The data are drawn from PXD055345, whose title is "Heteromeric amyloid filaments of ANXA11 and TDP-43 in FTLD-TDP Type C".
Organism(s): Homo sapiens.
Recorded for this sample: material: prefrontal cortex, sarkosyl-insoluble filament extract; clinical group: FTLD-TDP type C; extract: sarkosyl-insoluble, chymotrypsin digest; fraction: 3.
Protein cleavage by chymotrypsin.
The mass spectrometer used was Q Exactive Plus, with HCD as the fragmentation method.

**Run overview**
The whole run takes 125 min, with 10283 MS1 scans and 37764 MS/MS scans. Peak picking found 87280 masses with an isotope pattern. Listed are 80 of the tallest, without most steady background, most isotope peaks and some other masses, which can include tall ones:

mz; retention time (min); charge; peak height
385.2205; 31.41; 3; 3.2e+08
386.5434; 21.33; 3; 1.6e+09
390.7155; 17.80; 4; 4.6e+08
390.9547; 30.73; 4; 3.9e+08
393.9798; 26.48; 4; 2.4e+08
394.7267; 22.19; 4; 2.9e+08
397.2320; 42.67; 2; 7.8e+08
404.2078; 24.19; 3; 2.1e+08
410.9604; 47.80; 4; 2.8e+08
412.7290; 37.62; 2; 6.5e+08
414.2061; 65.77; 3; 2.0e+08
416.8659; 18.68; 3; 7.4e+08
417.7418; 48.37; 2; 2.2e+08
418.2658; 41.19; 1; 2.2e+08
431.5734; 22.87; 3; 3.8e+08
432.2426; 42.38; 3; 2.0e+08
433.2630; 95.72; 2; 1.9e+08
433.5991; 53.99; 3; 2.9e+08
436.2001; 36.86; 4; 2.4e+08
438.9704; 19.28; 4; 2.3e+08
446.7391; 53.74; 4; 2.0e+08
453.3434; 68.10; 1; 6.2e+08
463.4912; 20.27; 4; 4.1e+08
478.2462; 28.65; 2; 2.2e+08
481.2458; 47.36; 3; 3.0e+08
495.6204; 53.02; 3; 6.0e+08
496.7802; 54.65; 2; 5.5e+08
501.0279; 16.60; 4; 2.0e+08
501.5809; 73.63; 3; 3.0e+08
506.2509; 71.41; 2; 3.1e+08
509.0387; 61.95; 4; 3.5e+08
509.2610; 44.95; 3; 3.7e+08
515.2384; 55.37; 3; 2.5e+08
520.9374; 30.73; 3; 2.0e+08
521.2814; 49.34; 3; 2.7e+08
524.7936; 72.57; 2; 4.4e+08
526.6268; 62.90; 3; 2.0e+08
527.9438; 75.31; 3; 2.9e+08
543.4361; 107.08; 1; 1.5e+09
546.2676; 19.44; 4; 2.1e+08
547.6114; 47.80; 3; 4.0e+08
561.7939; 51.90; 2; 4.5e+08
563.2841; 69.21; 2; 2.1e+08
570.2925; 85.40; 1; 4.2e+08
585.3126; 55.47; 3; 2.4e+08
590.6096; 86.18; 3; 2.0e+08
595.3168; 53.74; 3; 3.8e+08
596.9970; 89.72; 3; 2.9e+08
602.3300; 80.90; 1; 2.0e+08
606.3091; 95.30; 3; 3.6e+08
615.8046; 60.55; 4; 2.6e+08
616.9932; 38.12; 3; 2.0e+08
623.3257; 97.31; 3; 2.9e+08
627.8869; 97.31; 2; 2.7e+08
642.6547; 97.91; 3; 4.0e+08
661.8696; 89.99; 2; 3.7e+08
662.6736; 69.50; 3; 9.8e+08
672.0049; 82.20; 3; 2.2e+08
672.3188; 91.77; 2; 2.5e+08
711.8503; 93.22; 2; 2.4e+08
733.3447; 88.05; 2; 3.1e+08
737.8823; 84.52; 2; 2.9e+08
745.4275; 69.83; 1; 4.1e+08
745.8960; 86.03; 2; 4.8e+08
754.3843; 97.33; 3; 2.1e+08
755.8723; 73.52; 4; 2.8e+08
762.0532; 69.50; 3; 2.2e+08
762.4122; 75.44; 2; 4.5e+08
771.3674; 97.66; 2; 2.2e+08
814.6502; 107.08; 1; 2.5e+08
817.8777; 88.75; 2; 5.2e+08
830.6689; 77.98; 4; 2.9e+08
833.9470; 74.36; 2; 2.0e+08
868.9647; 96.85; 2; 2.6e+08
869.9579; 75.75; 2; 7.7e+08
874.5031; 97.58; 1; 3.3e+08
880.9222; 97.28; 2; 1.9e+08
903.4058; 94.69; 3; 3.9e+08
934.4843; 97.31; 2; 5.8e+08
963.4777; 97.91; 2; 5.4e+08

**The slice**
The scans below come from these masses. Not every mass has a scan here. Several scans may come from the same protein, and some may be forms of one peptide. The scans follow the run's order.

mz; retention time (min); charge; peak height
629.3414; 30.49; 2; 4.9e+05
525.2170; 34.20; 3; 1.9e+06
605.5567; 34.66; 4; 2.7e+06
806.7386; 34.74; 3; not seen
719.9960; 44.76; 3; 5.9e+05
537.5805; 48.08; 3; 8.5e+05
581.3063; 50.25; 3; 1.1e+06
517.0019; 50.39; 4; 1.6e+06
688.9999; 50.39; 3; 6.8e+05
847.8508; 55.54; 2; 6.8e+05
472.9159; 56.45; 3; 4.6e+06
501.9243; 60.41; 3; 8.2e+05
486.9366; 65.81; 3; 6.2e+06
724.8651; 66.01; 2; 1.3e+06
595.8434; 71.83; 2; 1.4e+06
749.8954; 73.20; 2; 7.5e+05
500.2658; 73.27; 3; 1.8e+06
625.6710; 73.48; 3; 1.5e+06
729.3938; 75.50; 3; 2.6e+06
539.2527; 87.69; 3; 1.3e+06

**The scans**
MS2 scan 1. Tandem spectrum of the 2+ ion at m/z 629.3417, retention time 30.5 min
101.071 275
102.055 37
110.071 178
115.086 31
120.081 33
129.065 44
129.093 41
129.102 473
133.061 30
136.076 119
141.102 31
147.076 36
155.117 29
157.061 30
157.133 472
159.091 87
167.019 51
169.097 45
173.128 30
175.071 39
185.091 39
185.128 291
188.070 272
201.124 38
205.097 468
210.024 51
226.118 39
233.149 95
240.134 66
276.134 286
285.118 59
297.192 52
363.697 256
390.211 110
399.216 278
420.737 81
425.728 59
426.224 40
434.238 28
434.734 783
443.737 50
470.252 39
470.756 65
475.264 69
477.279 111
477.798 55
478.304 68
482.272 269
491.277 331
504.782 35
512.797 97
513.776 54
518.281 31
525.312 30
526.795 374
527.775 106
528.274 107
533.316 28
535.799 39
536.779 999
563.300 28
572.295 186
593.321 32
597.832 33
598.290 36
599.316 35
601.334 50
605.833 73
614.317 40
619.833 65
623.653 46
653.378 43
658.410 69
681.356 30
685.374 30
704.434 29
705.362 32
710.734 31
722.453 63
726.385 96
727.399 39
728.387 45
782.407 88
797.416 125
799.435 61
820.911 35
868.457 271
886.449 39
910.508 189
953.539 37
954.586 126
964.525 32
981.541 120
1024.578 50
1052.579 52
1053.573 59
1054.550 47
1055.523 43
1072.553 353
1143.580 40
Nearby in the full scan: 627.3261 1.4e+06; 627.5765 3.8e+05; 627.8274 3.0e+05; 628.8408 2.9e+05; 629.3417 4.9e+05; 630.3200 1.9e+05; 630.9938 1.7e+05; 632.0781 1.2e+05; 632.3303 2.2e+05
Top hit: LAPSRQEKAAW as its M+1 isotope
How sure: almost certain
Source protein: Ras-specific guanine nucleotide-releasing factor 2 (RASGRF2, O14827)
Fragment annotation: y9++ at 536.779, a2 at 157.133, y1 at 205.097, b10++ at 526.795, y9 at 1072.553, b9++ at 491.277, b2 at 185.128, y2 at 276.134, imm(Q) at 101.071, b9-H2O++ at 482.272, b8 at 910.508, y10++ at 572.295, b9 at 981.541, y9-H2O++ 13C at 528.274, y9-H2O++ at 527.775, int(PSRQEK) at 726.385, b7 at 782.407, imm(W) at 159.091, y4 at 475.264, precursor-H2O++ at 619.833, b10 13C at 1053.573, b10 at 1052.579, y9-H2O at 1054.550, int(AP) at 169.097, y9-NH3 at 1055.523, b6 at 653.378, y10 at 1143.580, int(PS) at 185.091, imm(E) at 102.055, int(PSRQE) at 598.290, b9-NH3 at 964.525, b10-NH3++ at 518.281, int(AP-CO) at 141.102, b5 at 525.312, y10-H2O++ at 563.300

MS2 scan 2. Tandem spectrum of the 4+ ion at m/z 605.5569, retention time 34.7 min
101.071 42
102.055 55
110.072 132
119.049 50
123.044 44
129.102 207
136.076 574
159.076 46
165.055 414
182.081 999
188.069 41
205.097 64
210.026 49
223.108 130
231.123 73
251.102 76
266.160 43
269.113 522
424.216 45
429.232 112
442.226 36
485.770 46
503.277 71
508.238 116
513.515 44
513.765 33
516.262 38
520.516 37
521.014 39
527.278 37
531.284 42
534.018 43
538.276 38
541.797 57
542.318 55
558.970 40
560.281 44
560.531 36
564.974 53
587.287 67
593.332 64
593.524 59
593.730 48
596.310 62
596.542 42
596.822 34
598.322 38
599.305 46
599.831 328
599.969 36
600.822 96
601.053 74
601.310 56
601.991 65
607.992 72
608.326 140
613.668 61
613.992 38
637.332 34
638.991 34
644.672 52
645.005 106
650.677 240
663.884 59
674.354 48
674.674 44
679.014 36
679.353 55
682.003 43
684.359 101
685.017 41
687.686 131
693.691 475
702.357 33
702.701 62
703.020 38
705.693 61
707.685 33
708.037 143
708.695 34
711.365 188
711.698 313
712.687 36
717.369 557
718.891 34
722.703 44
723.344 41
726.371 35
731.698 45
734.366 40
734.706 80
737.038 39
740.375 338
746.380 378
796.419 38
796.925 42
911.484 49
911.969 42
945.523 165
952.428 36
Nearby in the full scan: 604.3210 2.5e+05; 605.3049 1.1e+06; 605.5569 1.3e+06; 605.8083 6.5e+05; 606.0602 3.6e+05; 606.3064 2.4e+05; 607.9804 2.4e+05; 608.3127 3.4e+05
Top hit: RTVATGRDIIDKQHTEQEASY as its M+1 isotope
How sure: almost certain
Source protein: Unconventional myosin-Id (MYO1D, O94832)
Fragment annotation: y1 at 182.081, imm(Y) at 136.076, b19+++ at 717.369, y2 at 269.113, b18+++ at 693.691, b20+++ at 746.380, b11++ at 599.831, b17+++ at 650.677, b16+++ 13C at 608.326, imm(H) at 110.072, b8++ at 429.232, y2-H2O at 251.102, precursor-NH3++++ at 601.053, b16+++ at 607.992, b12++ at 663.884, b10++ at 542.318, imm(E) at 102.055, b15+++ at 564.974, b16++ at 911.484, b9++ at 485.770, int(TG) at 159.076, imm(Q) at 101.071

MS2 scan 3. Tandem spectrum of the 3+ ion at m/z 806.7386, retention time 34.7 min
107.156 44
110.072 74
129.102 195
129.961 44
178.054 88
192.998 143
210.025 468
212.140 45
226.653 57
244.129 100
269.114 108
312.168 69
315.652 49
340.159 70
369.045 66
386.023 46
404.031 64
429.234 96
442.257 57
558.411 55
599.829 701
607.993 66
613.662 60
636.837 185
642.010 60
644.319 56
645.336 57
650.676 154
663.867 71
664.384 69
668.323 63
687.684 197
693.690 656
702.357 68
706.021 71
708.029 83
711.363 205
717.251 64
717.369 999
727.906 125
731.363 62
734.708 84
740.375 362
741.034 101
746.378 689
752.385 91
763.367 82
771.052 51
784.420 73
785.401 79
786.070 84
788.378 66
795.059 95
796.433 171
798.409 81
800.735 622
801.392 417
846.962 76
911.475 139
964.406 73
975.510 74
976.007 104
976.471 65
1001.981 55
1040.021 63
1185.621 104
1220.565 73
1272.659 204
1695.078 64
Top hit: RTVATGRDIIDKQHTEQEASY
How sure: almost certain
Source protein: Unconventional myosin-Id (MYO1D, O94832)
Fragment annotation: b11++ at 599.829, precursor-H2O+++ at 800.735, b14++ at 796.433, b16++ at 911.475, b13++ at 727.906, y2 at 269.114, b17++ 13C at 976.007, b8++ at 429.234, b15++ at 846.962, imm(H) at 110.072, b17++ at 975.510, y8 at 964.406, y10 at 1220.565, b12++ at 663.867, b18++ at 1040.021

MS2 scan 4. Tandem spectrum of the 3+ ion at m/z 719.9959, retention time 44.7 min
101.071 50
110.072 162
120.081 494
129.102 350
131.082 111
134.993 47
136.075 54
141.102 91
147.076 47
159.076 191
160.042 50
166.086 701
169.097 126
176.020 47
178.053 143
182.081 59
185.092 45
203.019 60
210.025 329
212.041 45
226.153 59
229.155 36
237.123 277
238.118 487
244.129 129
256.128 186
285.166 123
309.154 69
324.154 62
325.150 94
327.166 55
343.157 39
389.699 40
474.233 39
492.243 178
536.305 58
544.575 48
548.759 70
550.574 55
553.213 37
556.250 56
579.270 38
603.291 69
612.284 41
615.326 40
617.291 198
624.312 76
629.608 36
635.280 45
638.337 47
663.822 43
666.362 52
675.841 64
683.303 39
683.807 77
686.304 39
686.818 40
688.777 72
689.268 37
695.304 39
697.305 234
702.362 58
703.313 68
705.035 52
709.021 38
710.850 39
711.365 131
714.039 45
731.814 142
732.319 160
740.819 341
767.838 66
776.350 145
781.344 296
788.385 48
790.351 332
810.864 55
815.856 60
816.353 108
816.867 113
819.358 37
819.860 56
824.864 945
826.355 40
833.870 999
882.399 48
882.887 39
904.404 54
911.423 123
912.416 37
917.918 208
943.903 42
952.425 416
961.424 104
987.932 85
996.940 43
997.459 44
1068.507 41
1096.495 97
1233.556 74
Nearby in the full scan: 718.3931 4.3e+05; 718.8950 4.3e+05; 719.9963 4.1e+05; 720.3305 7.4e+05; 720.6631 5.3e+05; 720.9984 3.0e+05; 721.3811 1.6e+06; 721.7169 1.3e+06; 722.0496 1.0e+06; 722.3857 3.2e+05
Top hit: RQPGGQTADNAHC[+57.0215]SVSPASAF
How sure: almost certain
Source protein: Ras-specific guanine nucleotide-releasing factor 2 (RASGRF2, O14827)
Fragment annotation: b16++ at 833.870, b16-H2O++ at 824.864, y1 at 166.086, imm(F) at 120.081, int(SPA-H2O) at 238.118, b19-H2O++ at 952.425, b14++ at 740.819, b15++ at 790.351, b15-H2O++ at 781.344, y2 at 237.123, b13++ at 697.305, b18++ at 917.918, b12++ at 617.291, int(AS) at 159.076, int(SPA) at 256.128, y5 at 492.243, imm(H) at 110.072, b14-NH3++ at 732.319, b14-H2O++ at 731.814, int(PA) at 169.097, b2 at 285.166, b9 at 911.423, int(AS-CO) at 131.082, b19++ at 961.424, b11 at 1096.495, int(PA-CO) at 141.102, b20-H2O++ at 987.932, b6 at 624.312, b12 at 1233.556, b11++ at 548.759, y15++ at 767.838, y3 at 324.154, int(PASA) at 327.166, imm(Q) at 101.071, b17++ at 882.399, int(SP) at 185.092, b20++ at 996.940, b8-H2O++ at 389.699, y5-H2O at 474.233, y6 at 579.270

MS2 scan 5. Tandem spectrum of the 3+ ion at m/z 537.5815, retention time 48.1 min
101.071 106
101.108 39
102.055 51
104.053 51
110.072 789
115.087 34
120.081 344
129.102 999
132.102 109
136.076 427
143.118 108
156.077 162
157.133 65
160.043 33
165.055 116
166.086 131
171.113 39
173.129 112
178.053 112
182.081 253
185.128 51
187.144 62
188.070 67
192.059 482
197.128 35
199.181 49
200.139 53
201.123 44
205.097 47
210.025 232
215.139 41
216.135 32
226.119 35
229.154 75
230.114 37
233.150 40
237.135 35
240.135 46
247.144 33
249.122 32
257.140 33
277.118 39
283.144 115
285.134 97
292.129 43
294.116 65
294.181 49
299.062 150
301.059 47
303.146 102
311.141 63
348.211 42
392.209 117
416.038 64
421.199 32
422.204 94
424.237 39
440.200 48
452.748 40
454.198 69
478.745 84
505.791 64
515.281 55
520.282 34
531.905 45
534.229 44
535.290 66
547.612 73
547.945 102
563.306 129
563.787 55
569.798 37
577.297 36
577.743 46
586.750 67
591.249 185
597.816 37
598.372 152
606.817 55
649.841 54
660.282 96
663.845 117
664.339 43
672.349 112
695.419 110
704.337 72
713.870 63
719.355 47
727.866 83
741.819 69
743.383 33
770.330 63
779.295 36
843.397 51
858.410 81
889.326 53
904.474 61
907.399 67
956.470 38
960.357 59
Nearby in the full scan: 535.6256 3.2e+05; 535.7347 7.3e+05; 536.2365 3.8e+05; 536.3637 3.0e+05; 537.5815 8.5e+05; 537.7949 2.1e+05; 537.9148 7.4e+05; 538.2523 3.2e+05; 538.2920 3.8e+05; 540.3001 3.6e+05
Top hit: KYFESDHLGSGSHF
How sure: almost certain
Source protein: Uveal autoantigen with coiled-coil domains and ankyrin repeats (UACA, Q9BZF9)
Fragment annotation: imm(H) at 110.072, imm(Y) at 136.076, imm(F) at 120.081, y6 at 591.249, y1 at 166.086, y2 at 303.146, y2-H2O at 285.134, y12++ at 660.282, b3-NH3 at 422.204, y7 at 704.337, y13++ at 741.819, b7++ at 454.198, b7 at 907.399, y11++ at 586.750, b6 at 770.330, imm(E) at 102.055, y11-H2O++ at 577.743, precursor-NH3+++ at 531.905, y5 at 534.229, a1 at 101.108, y8++ at 421.199

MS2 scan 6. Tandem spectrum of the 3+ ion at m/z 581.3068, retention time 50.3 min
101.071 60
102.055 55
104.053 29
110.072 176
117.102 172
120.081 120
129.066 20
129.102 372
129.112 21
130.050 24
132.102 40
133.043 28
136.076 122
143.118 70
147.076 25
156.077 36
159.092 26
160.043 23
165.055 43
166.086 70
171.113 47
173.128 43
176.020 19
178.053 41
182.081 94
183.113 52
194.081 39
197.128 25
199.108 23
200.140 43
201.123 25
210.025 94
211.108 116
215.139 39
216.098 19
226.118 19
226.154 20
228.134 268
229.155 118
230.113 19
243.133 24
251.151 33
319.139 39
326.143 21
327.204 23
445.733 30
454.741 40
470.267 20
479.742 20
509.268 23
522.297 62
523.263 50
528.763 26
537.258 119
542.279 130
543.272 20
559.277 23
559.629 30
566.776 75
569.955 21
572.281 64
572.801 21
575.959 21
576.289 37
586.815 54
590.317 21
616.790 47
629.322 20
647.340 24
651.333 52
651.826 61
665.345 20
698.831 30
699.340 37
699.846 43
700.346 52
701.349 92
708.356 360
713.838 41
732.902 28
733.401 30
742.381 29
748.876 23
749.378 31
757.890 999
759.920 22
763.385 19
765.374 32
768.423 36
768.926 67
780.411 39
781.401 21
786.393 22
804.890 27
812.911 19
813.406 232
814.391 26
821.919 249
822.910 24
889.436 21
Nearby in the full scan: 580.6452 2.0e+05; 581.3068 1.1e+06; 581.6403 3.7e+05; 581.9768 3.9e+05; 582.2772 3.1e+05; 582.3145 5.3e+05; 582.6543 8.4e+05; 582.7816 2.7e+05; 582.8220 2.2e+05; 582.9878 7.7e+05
Top hit: VQVNEETGNRRPVML
How sure: almost certain
Source protein: E3 ubiquitin-protein ligase HUWE1 (HUWE1, Q7Z6Z7)
Fragment annotation: y13++ at 757.890, y12++ at 708.356, b2 at 228.134, y14++ at 821.919, y14-NH3++ at 813.406, b2-NH3 at 211.108, y9++ at 522.297, imm(Q) at 101.071, imm(E) at 102.055, y10++ at 586.815, y12-NH3++ 13C at 700.346, y11++ at 651.333, a2 at 200.140, y12-NH3++ at 699.846, y1 at 132.102, y13-NH3++ at 749.378, imm(M) at 104.053, int(PV) at 197.128, b3 at 327.204, y13-H2O++ at 748.876, imm(R) at 129.112, y14-H2O++ at 812.911

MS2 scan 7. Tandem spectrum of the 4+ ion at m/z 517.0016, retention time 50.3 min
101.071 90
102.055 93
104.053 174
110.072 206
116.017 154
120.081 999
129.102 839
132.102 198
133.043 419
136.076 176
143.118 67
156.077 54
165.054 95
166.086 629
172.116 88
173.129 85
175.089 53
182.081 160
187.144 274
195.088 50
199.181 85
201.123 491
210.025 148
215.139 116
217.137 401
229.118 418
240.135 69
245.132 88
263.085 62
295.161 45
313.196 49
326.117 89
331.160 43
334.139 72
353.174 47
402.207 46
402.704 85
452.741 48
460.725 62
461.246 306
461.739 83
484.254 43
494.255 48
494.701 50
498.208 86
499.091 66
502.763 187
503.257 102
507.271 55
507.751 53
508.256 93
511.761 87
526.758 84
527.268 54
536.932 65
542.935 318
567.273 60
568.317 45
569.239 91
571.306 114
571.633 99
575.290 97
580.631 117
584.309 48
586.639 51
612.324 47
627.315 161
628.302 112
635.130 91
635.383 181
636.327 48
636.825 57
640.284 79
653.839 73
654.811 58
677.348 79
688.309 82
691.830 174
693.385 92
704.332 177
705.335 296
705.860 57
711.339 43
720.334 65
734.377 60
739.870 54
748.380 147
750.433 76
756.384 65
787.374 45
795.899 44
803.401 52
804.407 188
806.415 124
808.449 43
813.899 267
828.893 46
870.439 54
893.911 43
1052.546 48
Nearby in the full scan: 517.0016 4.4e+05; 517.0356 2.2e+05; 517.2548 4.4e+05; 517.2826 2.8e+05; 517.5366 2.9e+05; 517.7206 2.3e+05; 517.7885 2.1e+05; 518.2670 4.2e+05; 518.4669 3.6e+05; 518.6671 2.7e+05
Top hit: MIKSDARLHKDDTDIC[+57.0215]F
How sure: almost certain
Source protein: Ras-specific guanine nucleotide-releasing factor 2 (RASGRF2, O14827)
Fragment annotation: imm(F) at 120.081, y1 at 166.086, imm(C(cam)) at 133.043, a2 at 217.137, b14+++ at 542.935, b14++ at 813.899, imm(H) at 110.072, imm(M) at 104.053, b15+++ at 580.631, b5 at 575.290, y2 at 326.117, b2 at 245.132, y8-H2O++ at 498.208, b13++ at 756.384, b12++ at 705.860, b15++ at 870.439, int(KSD) at 331.160

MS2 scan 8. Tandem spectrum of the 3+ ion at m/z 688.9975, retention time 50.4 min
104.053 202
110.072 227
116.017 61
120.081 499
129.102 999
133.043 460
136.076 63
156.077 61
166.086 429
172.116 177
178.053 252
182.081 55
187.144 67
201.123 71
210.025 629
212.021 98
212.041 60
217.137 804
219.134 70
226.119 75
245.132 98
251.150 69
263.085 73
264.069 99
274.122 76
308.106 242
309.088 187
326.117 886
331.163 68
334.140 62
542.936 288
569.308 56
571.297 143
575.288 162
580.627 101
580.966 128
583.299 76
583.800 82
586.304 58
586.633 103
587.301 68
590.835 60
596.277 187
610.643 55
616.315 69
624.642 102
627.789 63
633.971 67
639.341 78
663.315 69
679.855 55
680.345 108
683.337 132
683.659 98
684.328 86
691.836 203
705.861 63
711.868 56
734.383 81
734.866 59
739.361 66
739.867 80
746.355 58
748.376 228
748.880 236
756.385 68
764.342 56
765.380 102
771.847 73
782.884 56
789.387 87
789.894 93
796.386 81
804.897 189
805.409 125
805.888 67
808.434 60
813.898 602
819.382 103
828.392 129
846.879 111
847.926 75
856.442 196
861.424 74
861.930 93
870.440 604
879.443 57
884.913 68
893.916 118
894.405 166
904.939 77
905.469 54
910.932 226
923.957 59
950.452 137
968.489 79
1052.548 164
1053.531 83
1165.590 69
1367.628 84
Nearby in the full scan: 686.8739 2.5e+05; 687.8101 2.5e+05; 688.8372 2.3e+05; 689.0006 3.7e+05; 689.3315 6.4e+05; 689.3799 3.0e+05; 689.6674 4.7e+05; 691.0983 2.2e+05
The same neutral mass as scan 7, in a different charge state and at about the same time. The peaks in common include scan 7's b2, b5, b12++, b13++, b14++, b15++, y1 and y2.
Top hit: MIKSDARLHKDDTDIC[+57.0215]F
How sure: almost certain
Source protein: Ras-specific guanine nucleotide-releasing factor 2 (RASGRF2, O14827)
Fragment annotation: y2 at 326.117, a2 at 217.137, b15++ at 870.440, b14++ at 813.898, imm(F) at 120.081, imm(C(cam)) at 133.043, y1 at 166.086, y2-H2O at 308.106, imm(H) at 110.072, y15++ at 910.932, imm(M) at 104.053, b14-H2O++ at 804.897, b5 at 575.288, b16++ at 950.452, y14++ at 846.879, b2 at 245.132, b15-NH3++ at 861.930, b11-H2O++ at 639.341, b13++ at 756.385, int(KSD) at 331.163, b12++ at 705.861, b10++ at 590.835

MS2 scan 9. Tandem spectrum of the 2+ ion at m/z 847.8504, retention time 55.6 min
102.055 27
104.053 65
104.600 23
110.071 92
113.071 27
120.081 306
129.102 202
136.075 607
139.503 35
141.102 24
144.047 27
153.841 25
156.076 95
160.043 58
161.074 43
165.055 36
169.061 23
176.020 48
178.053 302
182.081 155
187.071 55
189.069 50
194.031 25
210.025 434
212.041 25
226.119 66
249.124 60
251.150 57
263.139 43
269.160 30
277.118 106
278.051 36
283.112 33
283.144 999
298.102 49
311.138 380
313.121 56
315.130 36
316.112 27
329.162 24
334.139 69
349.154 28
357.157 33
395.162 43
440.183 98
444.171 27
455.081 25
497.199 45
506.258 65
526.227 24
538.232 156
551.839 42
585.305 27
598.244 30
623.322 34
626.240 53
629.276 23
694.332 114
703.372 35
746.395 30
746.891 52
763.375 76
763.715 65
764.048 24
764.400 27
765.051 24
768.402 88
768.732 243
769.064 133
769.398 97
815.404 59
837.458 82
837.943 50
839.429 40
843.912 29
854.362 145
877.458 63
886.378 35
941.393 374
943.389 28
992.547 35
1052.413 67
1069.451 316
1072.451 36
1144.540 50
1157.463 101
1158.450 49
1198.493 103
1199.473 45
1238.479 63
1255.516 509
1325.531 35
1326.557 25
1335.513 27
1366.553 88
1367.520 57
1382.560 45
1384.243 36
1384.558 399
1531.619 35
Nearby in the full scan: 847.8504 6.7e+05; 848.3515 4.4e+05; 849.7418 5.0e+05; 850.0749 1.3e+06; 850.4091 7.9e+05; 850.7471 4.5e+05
Top hit: YFEGEQSC[+57.0215]RPAGMY
How sure: almost certain
Source protein: Ras-specific guanine nucleotide-releasing factor 2 (RASGRF2, O14827)
Fragment annotation: a2 at 283.144, imm(Y) at 136.075, y11 at 1255.516, y12 at 1384.558, b2 at 311.138, y8 at 941.393, y9 at 1069.451, imm(F) at 120.081, y5 at 538.232, y1 at 182.081, y7 at 854.362, y6 at 694.332, int(FE) at 277.118, y10 at 1198.493, b9 at 1157.463, b3 at 440.183, y12-H2O at 1366.553, int(FEG) at 334.139, int(PAG) at 226.119, imm(M) at 104.053, y11-NH3 at 1238.479, int(FE-CO) at 249.124, y12-NH3 at 1367.520, y2 at 313.121, int(EG) at 187.071, b5 at 626.240, int(GM) at 189.069, int(EGE-H2O) at 298.102, b4 at 497.199, int(GM-CO) at 161.074, int(GEQ) at 315.130, y13 at 1531.619, int(PAGM) at 357.157, int(EGE) at 316.112, imm(E) at 102.055, int(EGEQ) at 444.171, y9-H2O++ at 526.227, int(EG-H2O) at 169.061

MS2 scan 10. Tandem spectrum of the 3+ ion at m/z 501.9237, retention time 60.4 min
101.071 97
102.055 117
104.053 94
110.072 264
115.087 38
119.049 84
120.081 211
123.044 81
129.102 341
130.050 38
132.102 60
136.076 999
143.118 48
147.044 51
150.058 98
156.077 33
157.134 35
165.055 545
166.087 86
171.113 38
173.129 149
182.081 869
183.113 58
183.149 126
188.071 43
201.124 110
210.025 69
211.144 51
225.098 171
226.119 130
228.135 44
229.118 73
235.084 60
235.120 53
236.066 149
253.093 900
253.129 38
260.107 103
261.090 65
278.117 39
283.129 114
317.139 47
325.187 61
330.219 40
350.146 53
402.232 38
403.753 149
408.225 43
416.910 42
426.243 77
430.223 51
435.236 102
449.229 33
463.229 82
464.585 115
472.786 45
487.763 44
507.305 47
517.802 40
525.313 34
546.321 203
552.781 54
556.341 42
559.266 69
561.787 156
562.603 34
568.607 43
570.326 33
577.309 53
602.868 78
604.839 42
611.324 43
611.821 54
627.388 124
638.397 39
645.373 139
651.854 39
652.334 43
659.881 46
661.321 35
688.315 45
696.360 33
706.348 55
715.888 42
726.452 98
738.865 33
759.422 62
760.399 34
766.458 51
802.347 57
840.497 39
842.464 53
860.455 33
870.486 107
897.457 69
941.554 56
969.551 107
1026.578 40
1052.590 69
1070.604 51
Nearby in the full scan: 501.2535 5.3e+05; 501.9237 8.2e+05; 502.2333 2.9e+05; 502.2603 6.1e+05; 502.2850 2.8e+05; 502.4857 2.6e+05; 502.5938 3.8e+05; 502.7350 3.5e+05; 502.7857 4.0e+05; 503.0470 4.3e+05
Top hit: DHPLPTVHPQVTY
How sure: almost certain
Source protein: Serine/threonine-protein kinase mTOR (MTOR, P42345)
Fragment annotation: imm(Y) at 136.076, b2 at 253.093, y1 at 182.081, imm(H) at 110.072, a2 at 225.098, b10++ at 561.787, int(PLPTVH) at 645.373, y2 at 283.129, a4 at 435.236, imm(Q) at 101.071, b4 at 463.229, b8 at 897.457, int(PQV) at 325.187, b2-H2O at 235.084, b11++ 13C at 611.821, b10-H2O++ at 552.781, b3 at 350.146, b11++ at 611.324, b7 at 760.399, b8++ at 449.229

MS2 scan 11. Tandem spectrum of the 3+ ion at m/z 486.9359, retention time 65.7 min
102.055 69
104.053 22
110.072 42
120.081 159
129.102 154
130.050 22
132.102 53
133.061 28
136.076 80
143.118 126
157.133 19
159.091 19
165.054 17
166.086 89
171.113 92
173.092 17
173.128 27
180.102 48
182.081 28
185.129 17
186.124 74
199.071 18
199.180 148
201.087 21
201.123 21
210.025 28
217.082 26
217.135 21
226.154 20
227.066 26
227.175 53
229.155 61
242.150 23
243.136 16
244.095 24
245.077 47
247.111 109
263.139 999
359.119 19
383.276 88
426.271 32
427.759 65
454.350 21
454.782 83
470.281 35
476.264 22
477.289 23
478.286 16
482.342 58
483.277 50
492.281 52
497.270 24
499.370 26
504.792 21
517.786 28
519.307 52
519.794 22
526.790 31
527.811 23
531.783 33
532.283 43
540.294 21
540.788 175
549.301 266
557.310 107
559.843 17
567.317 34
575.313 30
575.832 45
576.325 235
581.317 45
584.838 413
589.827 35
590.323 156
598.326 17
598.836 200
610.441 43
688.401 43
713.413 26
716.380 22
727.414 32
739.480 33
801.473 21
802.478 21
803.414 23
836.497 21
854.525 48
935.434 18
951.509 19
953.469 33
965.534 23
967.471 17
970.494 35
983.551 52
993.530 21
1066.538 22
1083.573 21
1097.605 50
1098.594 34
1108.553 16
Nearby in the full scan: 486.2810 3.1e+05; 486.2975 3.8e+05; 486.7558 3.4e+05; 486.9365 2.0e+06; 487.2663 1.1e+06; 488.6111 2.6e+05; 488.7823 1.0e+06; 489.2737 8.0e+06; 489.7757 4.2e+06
Top hit: ILRVKEDENVPF
How sure: almost certain
Source protein: Ras-related protein Ral-A (RALA, P11233)
Fragment annotation: y2 at 263.139, b9++ at 549.301, b10++ at 598.836, b9-NH3++ at 540.788, imm(F) at 120.081, b10-NH3++ at 590.323, a2 at 199.180, y1 at 166.086, b3 at 383.276, imm(E) at 102.055, b7++ at 427.759, b4 at 482.342, b2 at 227.175, b8++ at 492.281, b8 at 983.551, b9 at 1097.605, b8-H2O++ at 483.277, int(ED) at 245.077, b5 at 610.441, b10-H2O++ at 589.827, b6 at 739.480, int(ED-CO) at 217.082, int(ED-H2O) at 227.066, int(EN) at 244.095, b8-H2O at 965.534, b7-H2O at 836.497, a4 at 454.350, b9-H2O++ at 540.294, int(DEN) at 359.119

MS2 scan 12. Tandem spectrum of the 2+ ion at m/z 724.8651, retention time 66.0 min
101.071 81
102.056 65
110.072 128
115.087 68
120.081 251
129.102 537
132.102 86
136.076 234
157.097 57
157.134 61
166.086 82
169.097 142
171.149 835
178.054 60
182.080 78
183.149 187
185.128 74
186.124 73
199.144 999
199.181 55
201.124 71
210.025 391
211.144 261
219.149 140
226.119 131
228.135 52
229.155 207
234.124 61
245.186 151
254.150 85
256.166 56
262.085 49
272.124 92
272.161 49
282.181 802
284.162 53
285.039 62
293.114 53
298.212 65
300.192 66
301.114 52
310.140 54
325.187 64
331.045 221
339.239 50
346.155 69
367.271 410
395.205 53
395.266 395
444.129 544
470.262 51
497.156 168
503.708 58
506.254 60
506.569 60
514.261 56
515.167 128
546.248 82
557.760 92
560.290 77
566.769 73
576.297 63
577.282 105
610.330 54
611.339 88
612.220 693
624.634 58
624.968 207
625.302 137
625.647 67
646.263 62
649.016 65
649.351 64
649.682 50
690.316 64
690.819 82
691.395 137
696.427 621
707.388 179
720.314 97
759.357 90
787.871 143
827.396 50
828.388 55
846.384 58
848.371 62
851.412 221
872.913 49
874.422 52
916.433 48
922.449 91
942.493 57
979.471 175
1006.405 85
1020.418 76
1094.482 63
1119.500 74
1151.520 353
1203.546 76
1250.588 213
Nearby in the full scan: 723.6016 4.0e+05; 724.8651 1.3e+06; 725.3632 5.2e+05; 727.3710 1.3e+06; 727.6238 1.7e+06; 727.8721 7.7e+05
Top hit: VVVGDGAC[+57.0215]GKTC[+57.0215]LL
How sure: almost certain
Source protein: Rho-related GTP-binding protein RhoB (RHOB, P62745)
Fragment annotation: b2 at 199.144, a2 at 171.149, y11 at 1151.520, y7 at 851.412, y12 at 1250.588, y9 at 979.471, y2 at 245.186, int(VGD) at 272.124, y8 at 922.449, y1 at 132.102, int(C[+57.0215]GK) at 346.155, b3 at 298.212, int(VVG) at 256.166, int(GDGA) at 301.114, b5 at 470.262

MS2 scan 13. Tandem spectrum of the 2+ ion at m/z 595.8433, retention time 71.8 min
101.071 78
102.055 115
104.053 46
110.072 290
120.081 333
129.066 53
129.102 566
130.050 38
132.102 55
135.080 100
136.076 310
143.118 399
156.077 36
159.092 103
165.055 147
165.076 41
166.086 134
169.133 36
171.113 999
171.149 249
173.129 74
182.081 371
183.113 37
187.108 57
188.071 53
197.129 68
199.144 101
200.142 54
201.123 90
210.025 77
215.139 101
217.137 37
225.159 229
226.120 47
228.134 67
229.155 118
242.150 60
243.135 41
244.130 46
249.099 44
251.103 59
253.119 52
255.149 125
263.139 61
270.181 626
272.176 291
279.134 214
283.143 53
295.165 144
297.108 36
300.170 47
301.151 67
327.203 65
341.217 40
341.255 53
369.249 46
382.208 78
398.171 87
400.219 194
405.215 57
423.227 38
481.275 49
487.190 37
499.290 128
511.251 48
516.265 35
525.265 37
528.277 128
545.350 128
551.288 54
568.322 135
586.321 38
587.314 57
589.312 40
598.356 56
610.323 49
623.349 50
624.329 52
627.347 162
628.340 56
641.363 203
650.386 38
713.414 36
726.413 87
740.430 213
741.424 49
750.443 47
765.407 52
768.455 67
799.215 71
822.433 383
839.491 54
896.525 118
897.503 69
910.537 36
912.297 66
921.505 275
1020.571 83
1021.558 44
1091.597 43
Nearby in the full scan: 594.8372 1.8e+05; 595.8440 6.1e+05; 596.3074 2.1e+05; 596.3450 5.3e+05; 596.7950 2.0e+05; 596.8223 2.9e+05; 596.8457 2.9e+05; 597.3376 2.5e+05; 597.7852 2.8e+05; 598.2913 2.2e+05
Top hit: VAVVGDKVQLY
How sure: almost certain
Source protein: Arf-GAP with Rho-GAP domain, ANK repeat and PH domain-containing protein 1 (ARAP1, Q96P48)
Fragment annotation: b2 at 171.113, b3 at 270.181, a2 at 143.118, y7 at 822.433, y1 at 182.081, imm(Y) at 136.076, y8 at 921.505, int(VGDK) at 400.219, y2 at 295.165, b9 at 896.525, y9 at 1020.571, imm(Q) at 101.071, int(GDK) at 301.151, b8 at 768.455, int(AVVG) at 327.203, y3-H2O at 405.215, a4 at 341.255, y6 at 765.407, b8-H2O at 750.443, b4 at 369.249, y10 at 1091.597, int(VQL) at 341.217, y5 at 650.386, y3 at 423.227

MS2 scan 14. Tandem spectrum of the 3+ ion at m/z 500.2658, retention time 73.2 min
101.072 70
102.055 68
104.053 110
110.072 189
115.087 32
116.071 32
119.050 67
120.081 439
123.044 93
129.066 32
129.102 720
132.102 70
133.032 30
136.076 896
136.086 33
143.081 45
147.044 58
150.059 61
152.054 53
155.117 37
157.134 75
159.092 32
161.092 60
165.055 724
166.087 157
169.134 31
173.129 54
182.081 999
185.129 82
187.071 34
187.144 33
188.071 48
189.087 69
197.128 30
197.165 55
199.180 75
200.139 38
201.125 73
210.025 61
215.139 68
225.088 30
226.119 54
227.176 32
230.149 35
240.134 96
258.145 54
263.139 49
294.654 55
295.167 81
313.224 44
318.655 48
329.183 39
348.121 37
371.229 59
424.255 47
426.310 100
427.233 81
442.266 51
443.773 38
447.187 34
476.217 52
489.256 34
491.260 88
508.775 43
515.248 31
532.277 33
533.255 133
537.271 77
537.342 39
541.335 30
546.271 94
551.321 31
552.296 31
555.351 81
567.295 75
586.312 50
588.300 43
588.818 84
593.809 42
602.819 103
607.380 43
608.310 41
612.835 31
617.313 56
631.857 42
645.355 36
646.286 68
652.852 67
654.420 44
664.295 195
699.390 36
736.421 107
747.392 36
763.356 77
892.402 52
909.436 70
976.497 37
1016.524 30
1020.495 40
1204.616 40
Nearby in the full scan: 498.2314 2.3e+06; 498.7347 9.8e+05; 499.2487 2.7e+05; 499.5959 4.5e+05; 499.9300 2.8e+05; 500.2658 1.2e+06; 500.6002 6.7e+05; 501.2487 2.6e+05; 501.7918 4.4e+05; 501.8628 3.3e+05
Top hit: STKTDMVEKALLY
How sure: almost certain
Source protein: Unconventional myosin-Id (MYO1D, O94832)
Fragment annotation: y1 at 182.081, imm(Y) at 136.076, b6 at 664.295, b5 at 533.255, imm(M) at 104.053, y6 at 736.421, b11++ at 602.819, int(KALL) at 426.310, b10++ at 546.271, y2 at 295.167, b7 at 763.356, b10-H2O++ at 537.271, b2 at 189.087, imm(E) at 102.055, b6-H2O at 646.286, a2 at 161.092, int(KTDM) at 476.217, b8 at 892.402, int(EKAL) at 442.266, int(KAL) at 313.224, y5 at 607.380, b11-H2O++ at 593.809, b11 at 1204.616, b9 at 1020.495, int(EKA) at 329.183, int(TDM) at 348.121, int(TDMV) at 447.187, y9-H2O++ at 532.277, b3++ at 159.092, b5-H2O at 515.248

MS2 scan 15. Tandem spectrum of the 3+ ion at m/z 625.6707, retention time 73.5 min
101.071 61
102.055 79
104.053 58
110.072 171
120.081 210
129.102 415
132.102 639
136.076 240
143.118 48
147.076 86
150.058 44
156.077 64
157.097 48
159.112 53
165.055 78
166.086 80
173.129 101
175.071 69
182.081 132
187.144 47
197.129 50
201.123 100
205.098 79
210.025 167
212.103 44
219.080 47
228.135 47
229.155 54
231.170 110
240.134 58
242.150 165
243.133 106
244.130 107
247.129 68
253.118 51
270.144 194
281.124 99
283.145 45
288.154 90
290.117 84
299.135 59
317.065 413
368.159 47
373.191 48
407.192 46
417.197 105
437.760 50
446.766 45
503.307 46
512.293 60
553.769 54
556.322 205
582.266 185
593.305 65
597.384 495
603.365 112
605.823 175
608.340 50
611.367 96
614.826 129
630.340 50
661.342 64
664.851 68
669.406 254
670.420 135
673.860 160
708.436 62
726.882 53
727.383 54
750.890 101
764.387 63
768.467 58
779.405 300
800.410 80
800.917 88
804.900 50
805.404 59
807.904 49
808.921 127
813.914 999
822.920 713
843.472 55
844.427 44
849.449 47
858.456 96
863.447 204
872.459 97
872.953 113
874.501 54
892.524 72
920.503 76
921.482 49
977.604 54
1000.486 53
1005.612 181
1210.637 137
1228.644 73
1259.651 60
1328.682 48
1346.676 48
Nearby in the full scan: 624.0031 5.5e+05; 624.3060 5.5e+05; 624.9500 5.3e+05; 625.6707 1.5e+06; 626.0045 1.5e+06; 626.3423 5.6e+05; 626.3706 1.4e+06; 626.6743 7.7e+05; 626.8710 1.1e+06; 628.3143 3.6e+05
Top hit: SSLEPLHRPIESPGGSVL
How sure: almost certain
Source protein: E3 ubiquitin-protein ligase HUWE1 (HUWE1, Q7Z6Z7)
Fragment annotation: b16-H2O++ at 813.914, b16++ at 822.920, y1 at 132.102, b15++ at 779.405, b17-H2O++ at 863.447, b3-H2O at 270.144, imm(H) at 110.072, b12++ at 673.860, y2 at 231.170, int(GSV) at 244.130, b4 at 417.197, b14++ at 750.890, b17++ at 872.459, y9 at 858.456, b3 at 288.154, a2 at 147.076, imm(E) at 102.055, b8 at 920.503, b2 at 175.071, b12-H2O++ at 664.851, b7 at 764.387, int(SPGG) at 299.135, b11++ at 630.340, int(PGG) at 212.103

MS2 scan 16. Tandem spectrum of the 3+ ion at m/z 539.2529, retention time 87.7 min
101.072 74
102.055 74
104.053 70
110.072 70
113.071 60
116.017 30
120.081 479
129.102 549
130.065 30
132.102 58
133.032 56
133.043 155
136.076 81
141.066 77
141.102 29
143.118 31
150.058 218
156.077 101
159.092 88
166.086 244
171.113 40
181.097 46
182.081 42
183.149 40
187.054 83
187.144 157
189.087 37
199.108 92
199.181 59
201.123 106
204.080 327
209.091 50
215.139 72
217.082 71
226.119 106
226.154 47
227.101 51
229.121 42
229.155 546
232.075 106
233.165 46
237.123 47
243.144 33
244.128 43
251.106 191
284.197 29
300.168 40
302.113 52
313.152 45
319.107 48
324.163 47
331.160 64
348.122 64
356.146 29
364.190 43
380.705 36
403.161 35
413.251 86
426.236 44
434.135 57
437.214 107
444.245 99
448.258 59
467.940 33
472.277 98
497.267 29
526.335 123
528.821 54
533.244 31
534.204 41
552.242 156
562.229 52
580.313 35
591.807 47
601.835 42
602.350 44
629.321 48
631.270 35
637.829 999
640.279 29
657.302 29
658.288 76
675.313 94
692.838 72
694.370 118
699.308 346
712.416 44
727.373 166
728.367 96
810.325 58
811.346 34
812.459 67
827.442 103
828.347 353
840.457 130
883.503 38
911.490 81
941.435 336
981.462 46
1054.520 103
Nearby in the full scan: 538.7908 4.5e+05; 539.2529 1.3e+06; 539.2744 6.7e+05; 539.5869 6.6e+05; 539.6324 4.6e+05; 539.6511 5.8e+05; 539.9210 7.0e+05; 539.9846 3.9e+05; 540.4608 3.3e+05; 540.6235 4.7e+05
Top hit: C[+57.0215]ASDKILEFDRDF
How sure: almost certain
Source protein: Unconventional myosin-Id (MYO1D, O94832)
Fragment annotation: imm(F) at 120.081, y6 at 828.347, y5 at 699.308, y7 at 941.435, a2 at 204.080, y1 at 166.086, y4 at 552.242, a1 at 133.043, y3 at 437.214, b2 at 232.075, y8 at 1054.520, int(SDKI) at 444.245, b6 at 675.313, b6-NH3 at 658.288, imm(E) at 102.055, y11++ at 692.838, int(SDK) at 331.160, b4 at 434.135, b5 at 562.229, b3 at 319.107, y9++ at 591.807, int(SDK-H2O) at 313.152, precursor-H2O+++ at 533.244, b6-H2O at 657.302

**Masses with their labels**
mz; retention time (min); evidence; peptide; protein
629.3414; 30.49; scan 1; LAPSRQEKAAW as its M+1 isotope; RASGRF2
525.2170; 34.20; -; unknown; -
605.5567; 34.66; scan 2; RTVATGRDIIDKQHTEQEASY as its M+1 isotope; MYO1D
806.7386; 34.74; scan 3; RTVATGRDIIDKQHTEQEASY; MYO1D
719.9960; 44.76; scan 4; RQPGGQTADNAHC[+57.0215]SVSPASAF; RASGRF2
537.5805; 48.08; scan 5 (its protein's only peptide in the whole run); KYFESDHLGSGSHF; UACA (rests on one peptide)
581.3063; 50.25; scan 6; VQVNEETGNRRPVML; HUWE1
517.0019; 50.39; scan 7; MIKSDARLHKDDTDIC[+57.0215]F; RASGRF2
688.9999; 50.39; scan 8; MIKSDARLHKDDTDIC[+57.0215]F; RASGRF2
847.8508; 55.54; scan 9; YFEGEQSC[+57.0215]RPAGMY; RASGRF2
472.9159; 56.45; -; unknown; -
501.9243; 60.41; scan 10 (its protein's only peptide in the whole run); DHPLPTVHPQVTY; MTOR (rests on one peptide)
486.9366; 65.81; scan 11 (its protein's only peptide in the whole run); ILRVKEDENVPF; RALA (rests on one peptide)
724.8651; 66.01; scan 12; VVVGDGAC[+57.0215]GKTC[+57.0215]LL; RHOB
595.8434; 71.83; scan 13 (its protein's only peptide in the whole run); VAVVGDKVQLY; ARAP1 (rests on one peptide)
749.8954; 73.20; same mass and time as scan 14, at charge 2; STKTDMVEKALLY; MYO1D
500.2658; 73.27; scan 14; STKTDMVEKALLY; MYO1D
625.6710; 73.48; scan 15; SSLEPLHRPIESPGGSVL; HUWE1
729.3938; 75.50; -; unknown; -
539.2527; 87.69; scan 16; C[+57.0215]ASDKILEFDRDF; MYO1D

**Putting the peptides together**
- Scans 1, 4, 7, 8 and 9: 4 peptides of Ras-specific guanine nucleotide-releasing factor 2 (RASGRF2, O14827). These scans cover residues 53-66, 569-579, 611-627 and 862-882 of its 1237 residues.
- Scans 2, 3, 14 and 16: 3 peptides of Unconventional myosin-Id (MYO1D, O94832). These scans cover residues 305-338 and 491-503 of its 1006 residues.
- Scans 6 and 15: 2 peptides of E3 ubiquitin-protein ligase HUWE1 (HUWE1, Q7Z6Z7). These scans cover residues 853-870 and 1666-1680 of its 4374 residues.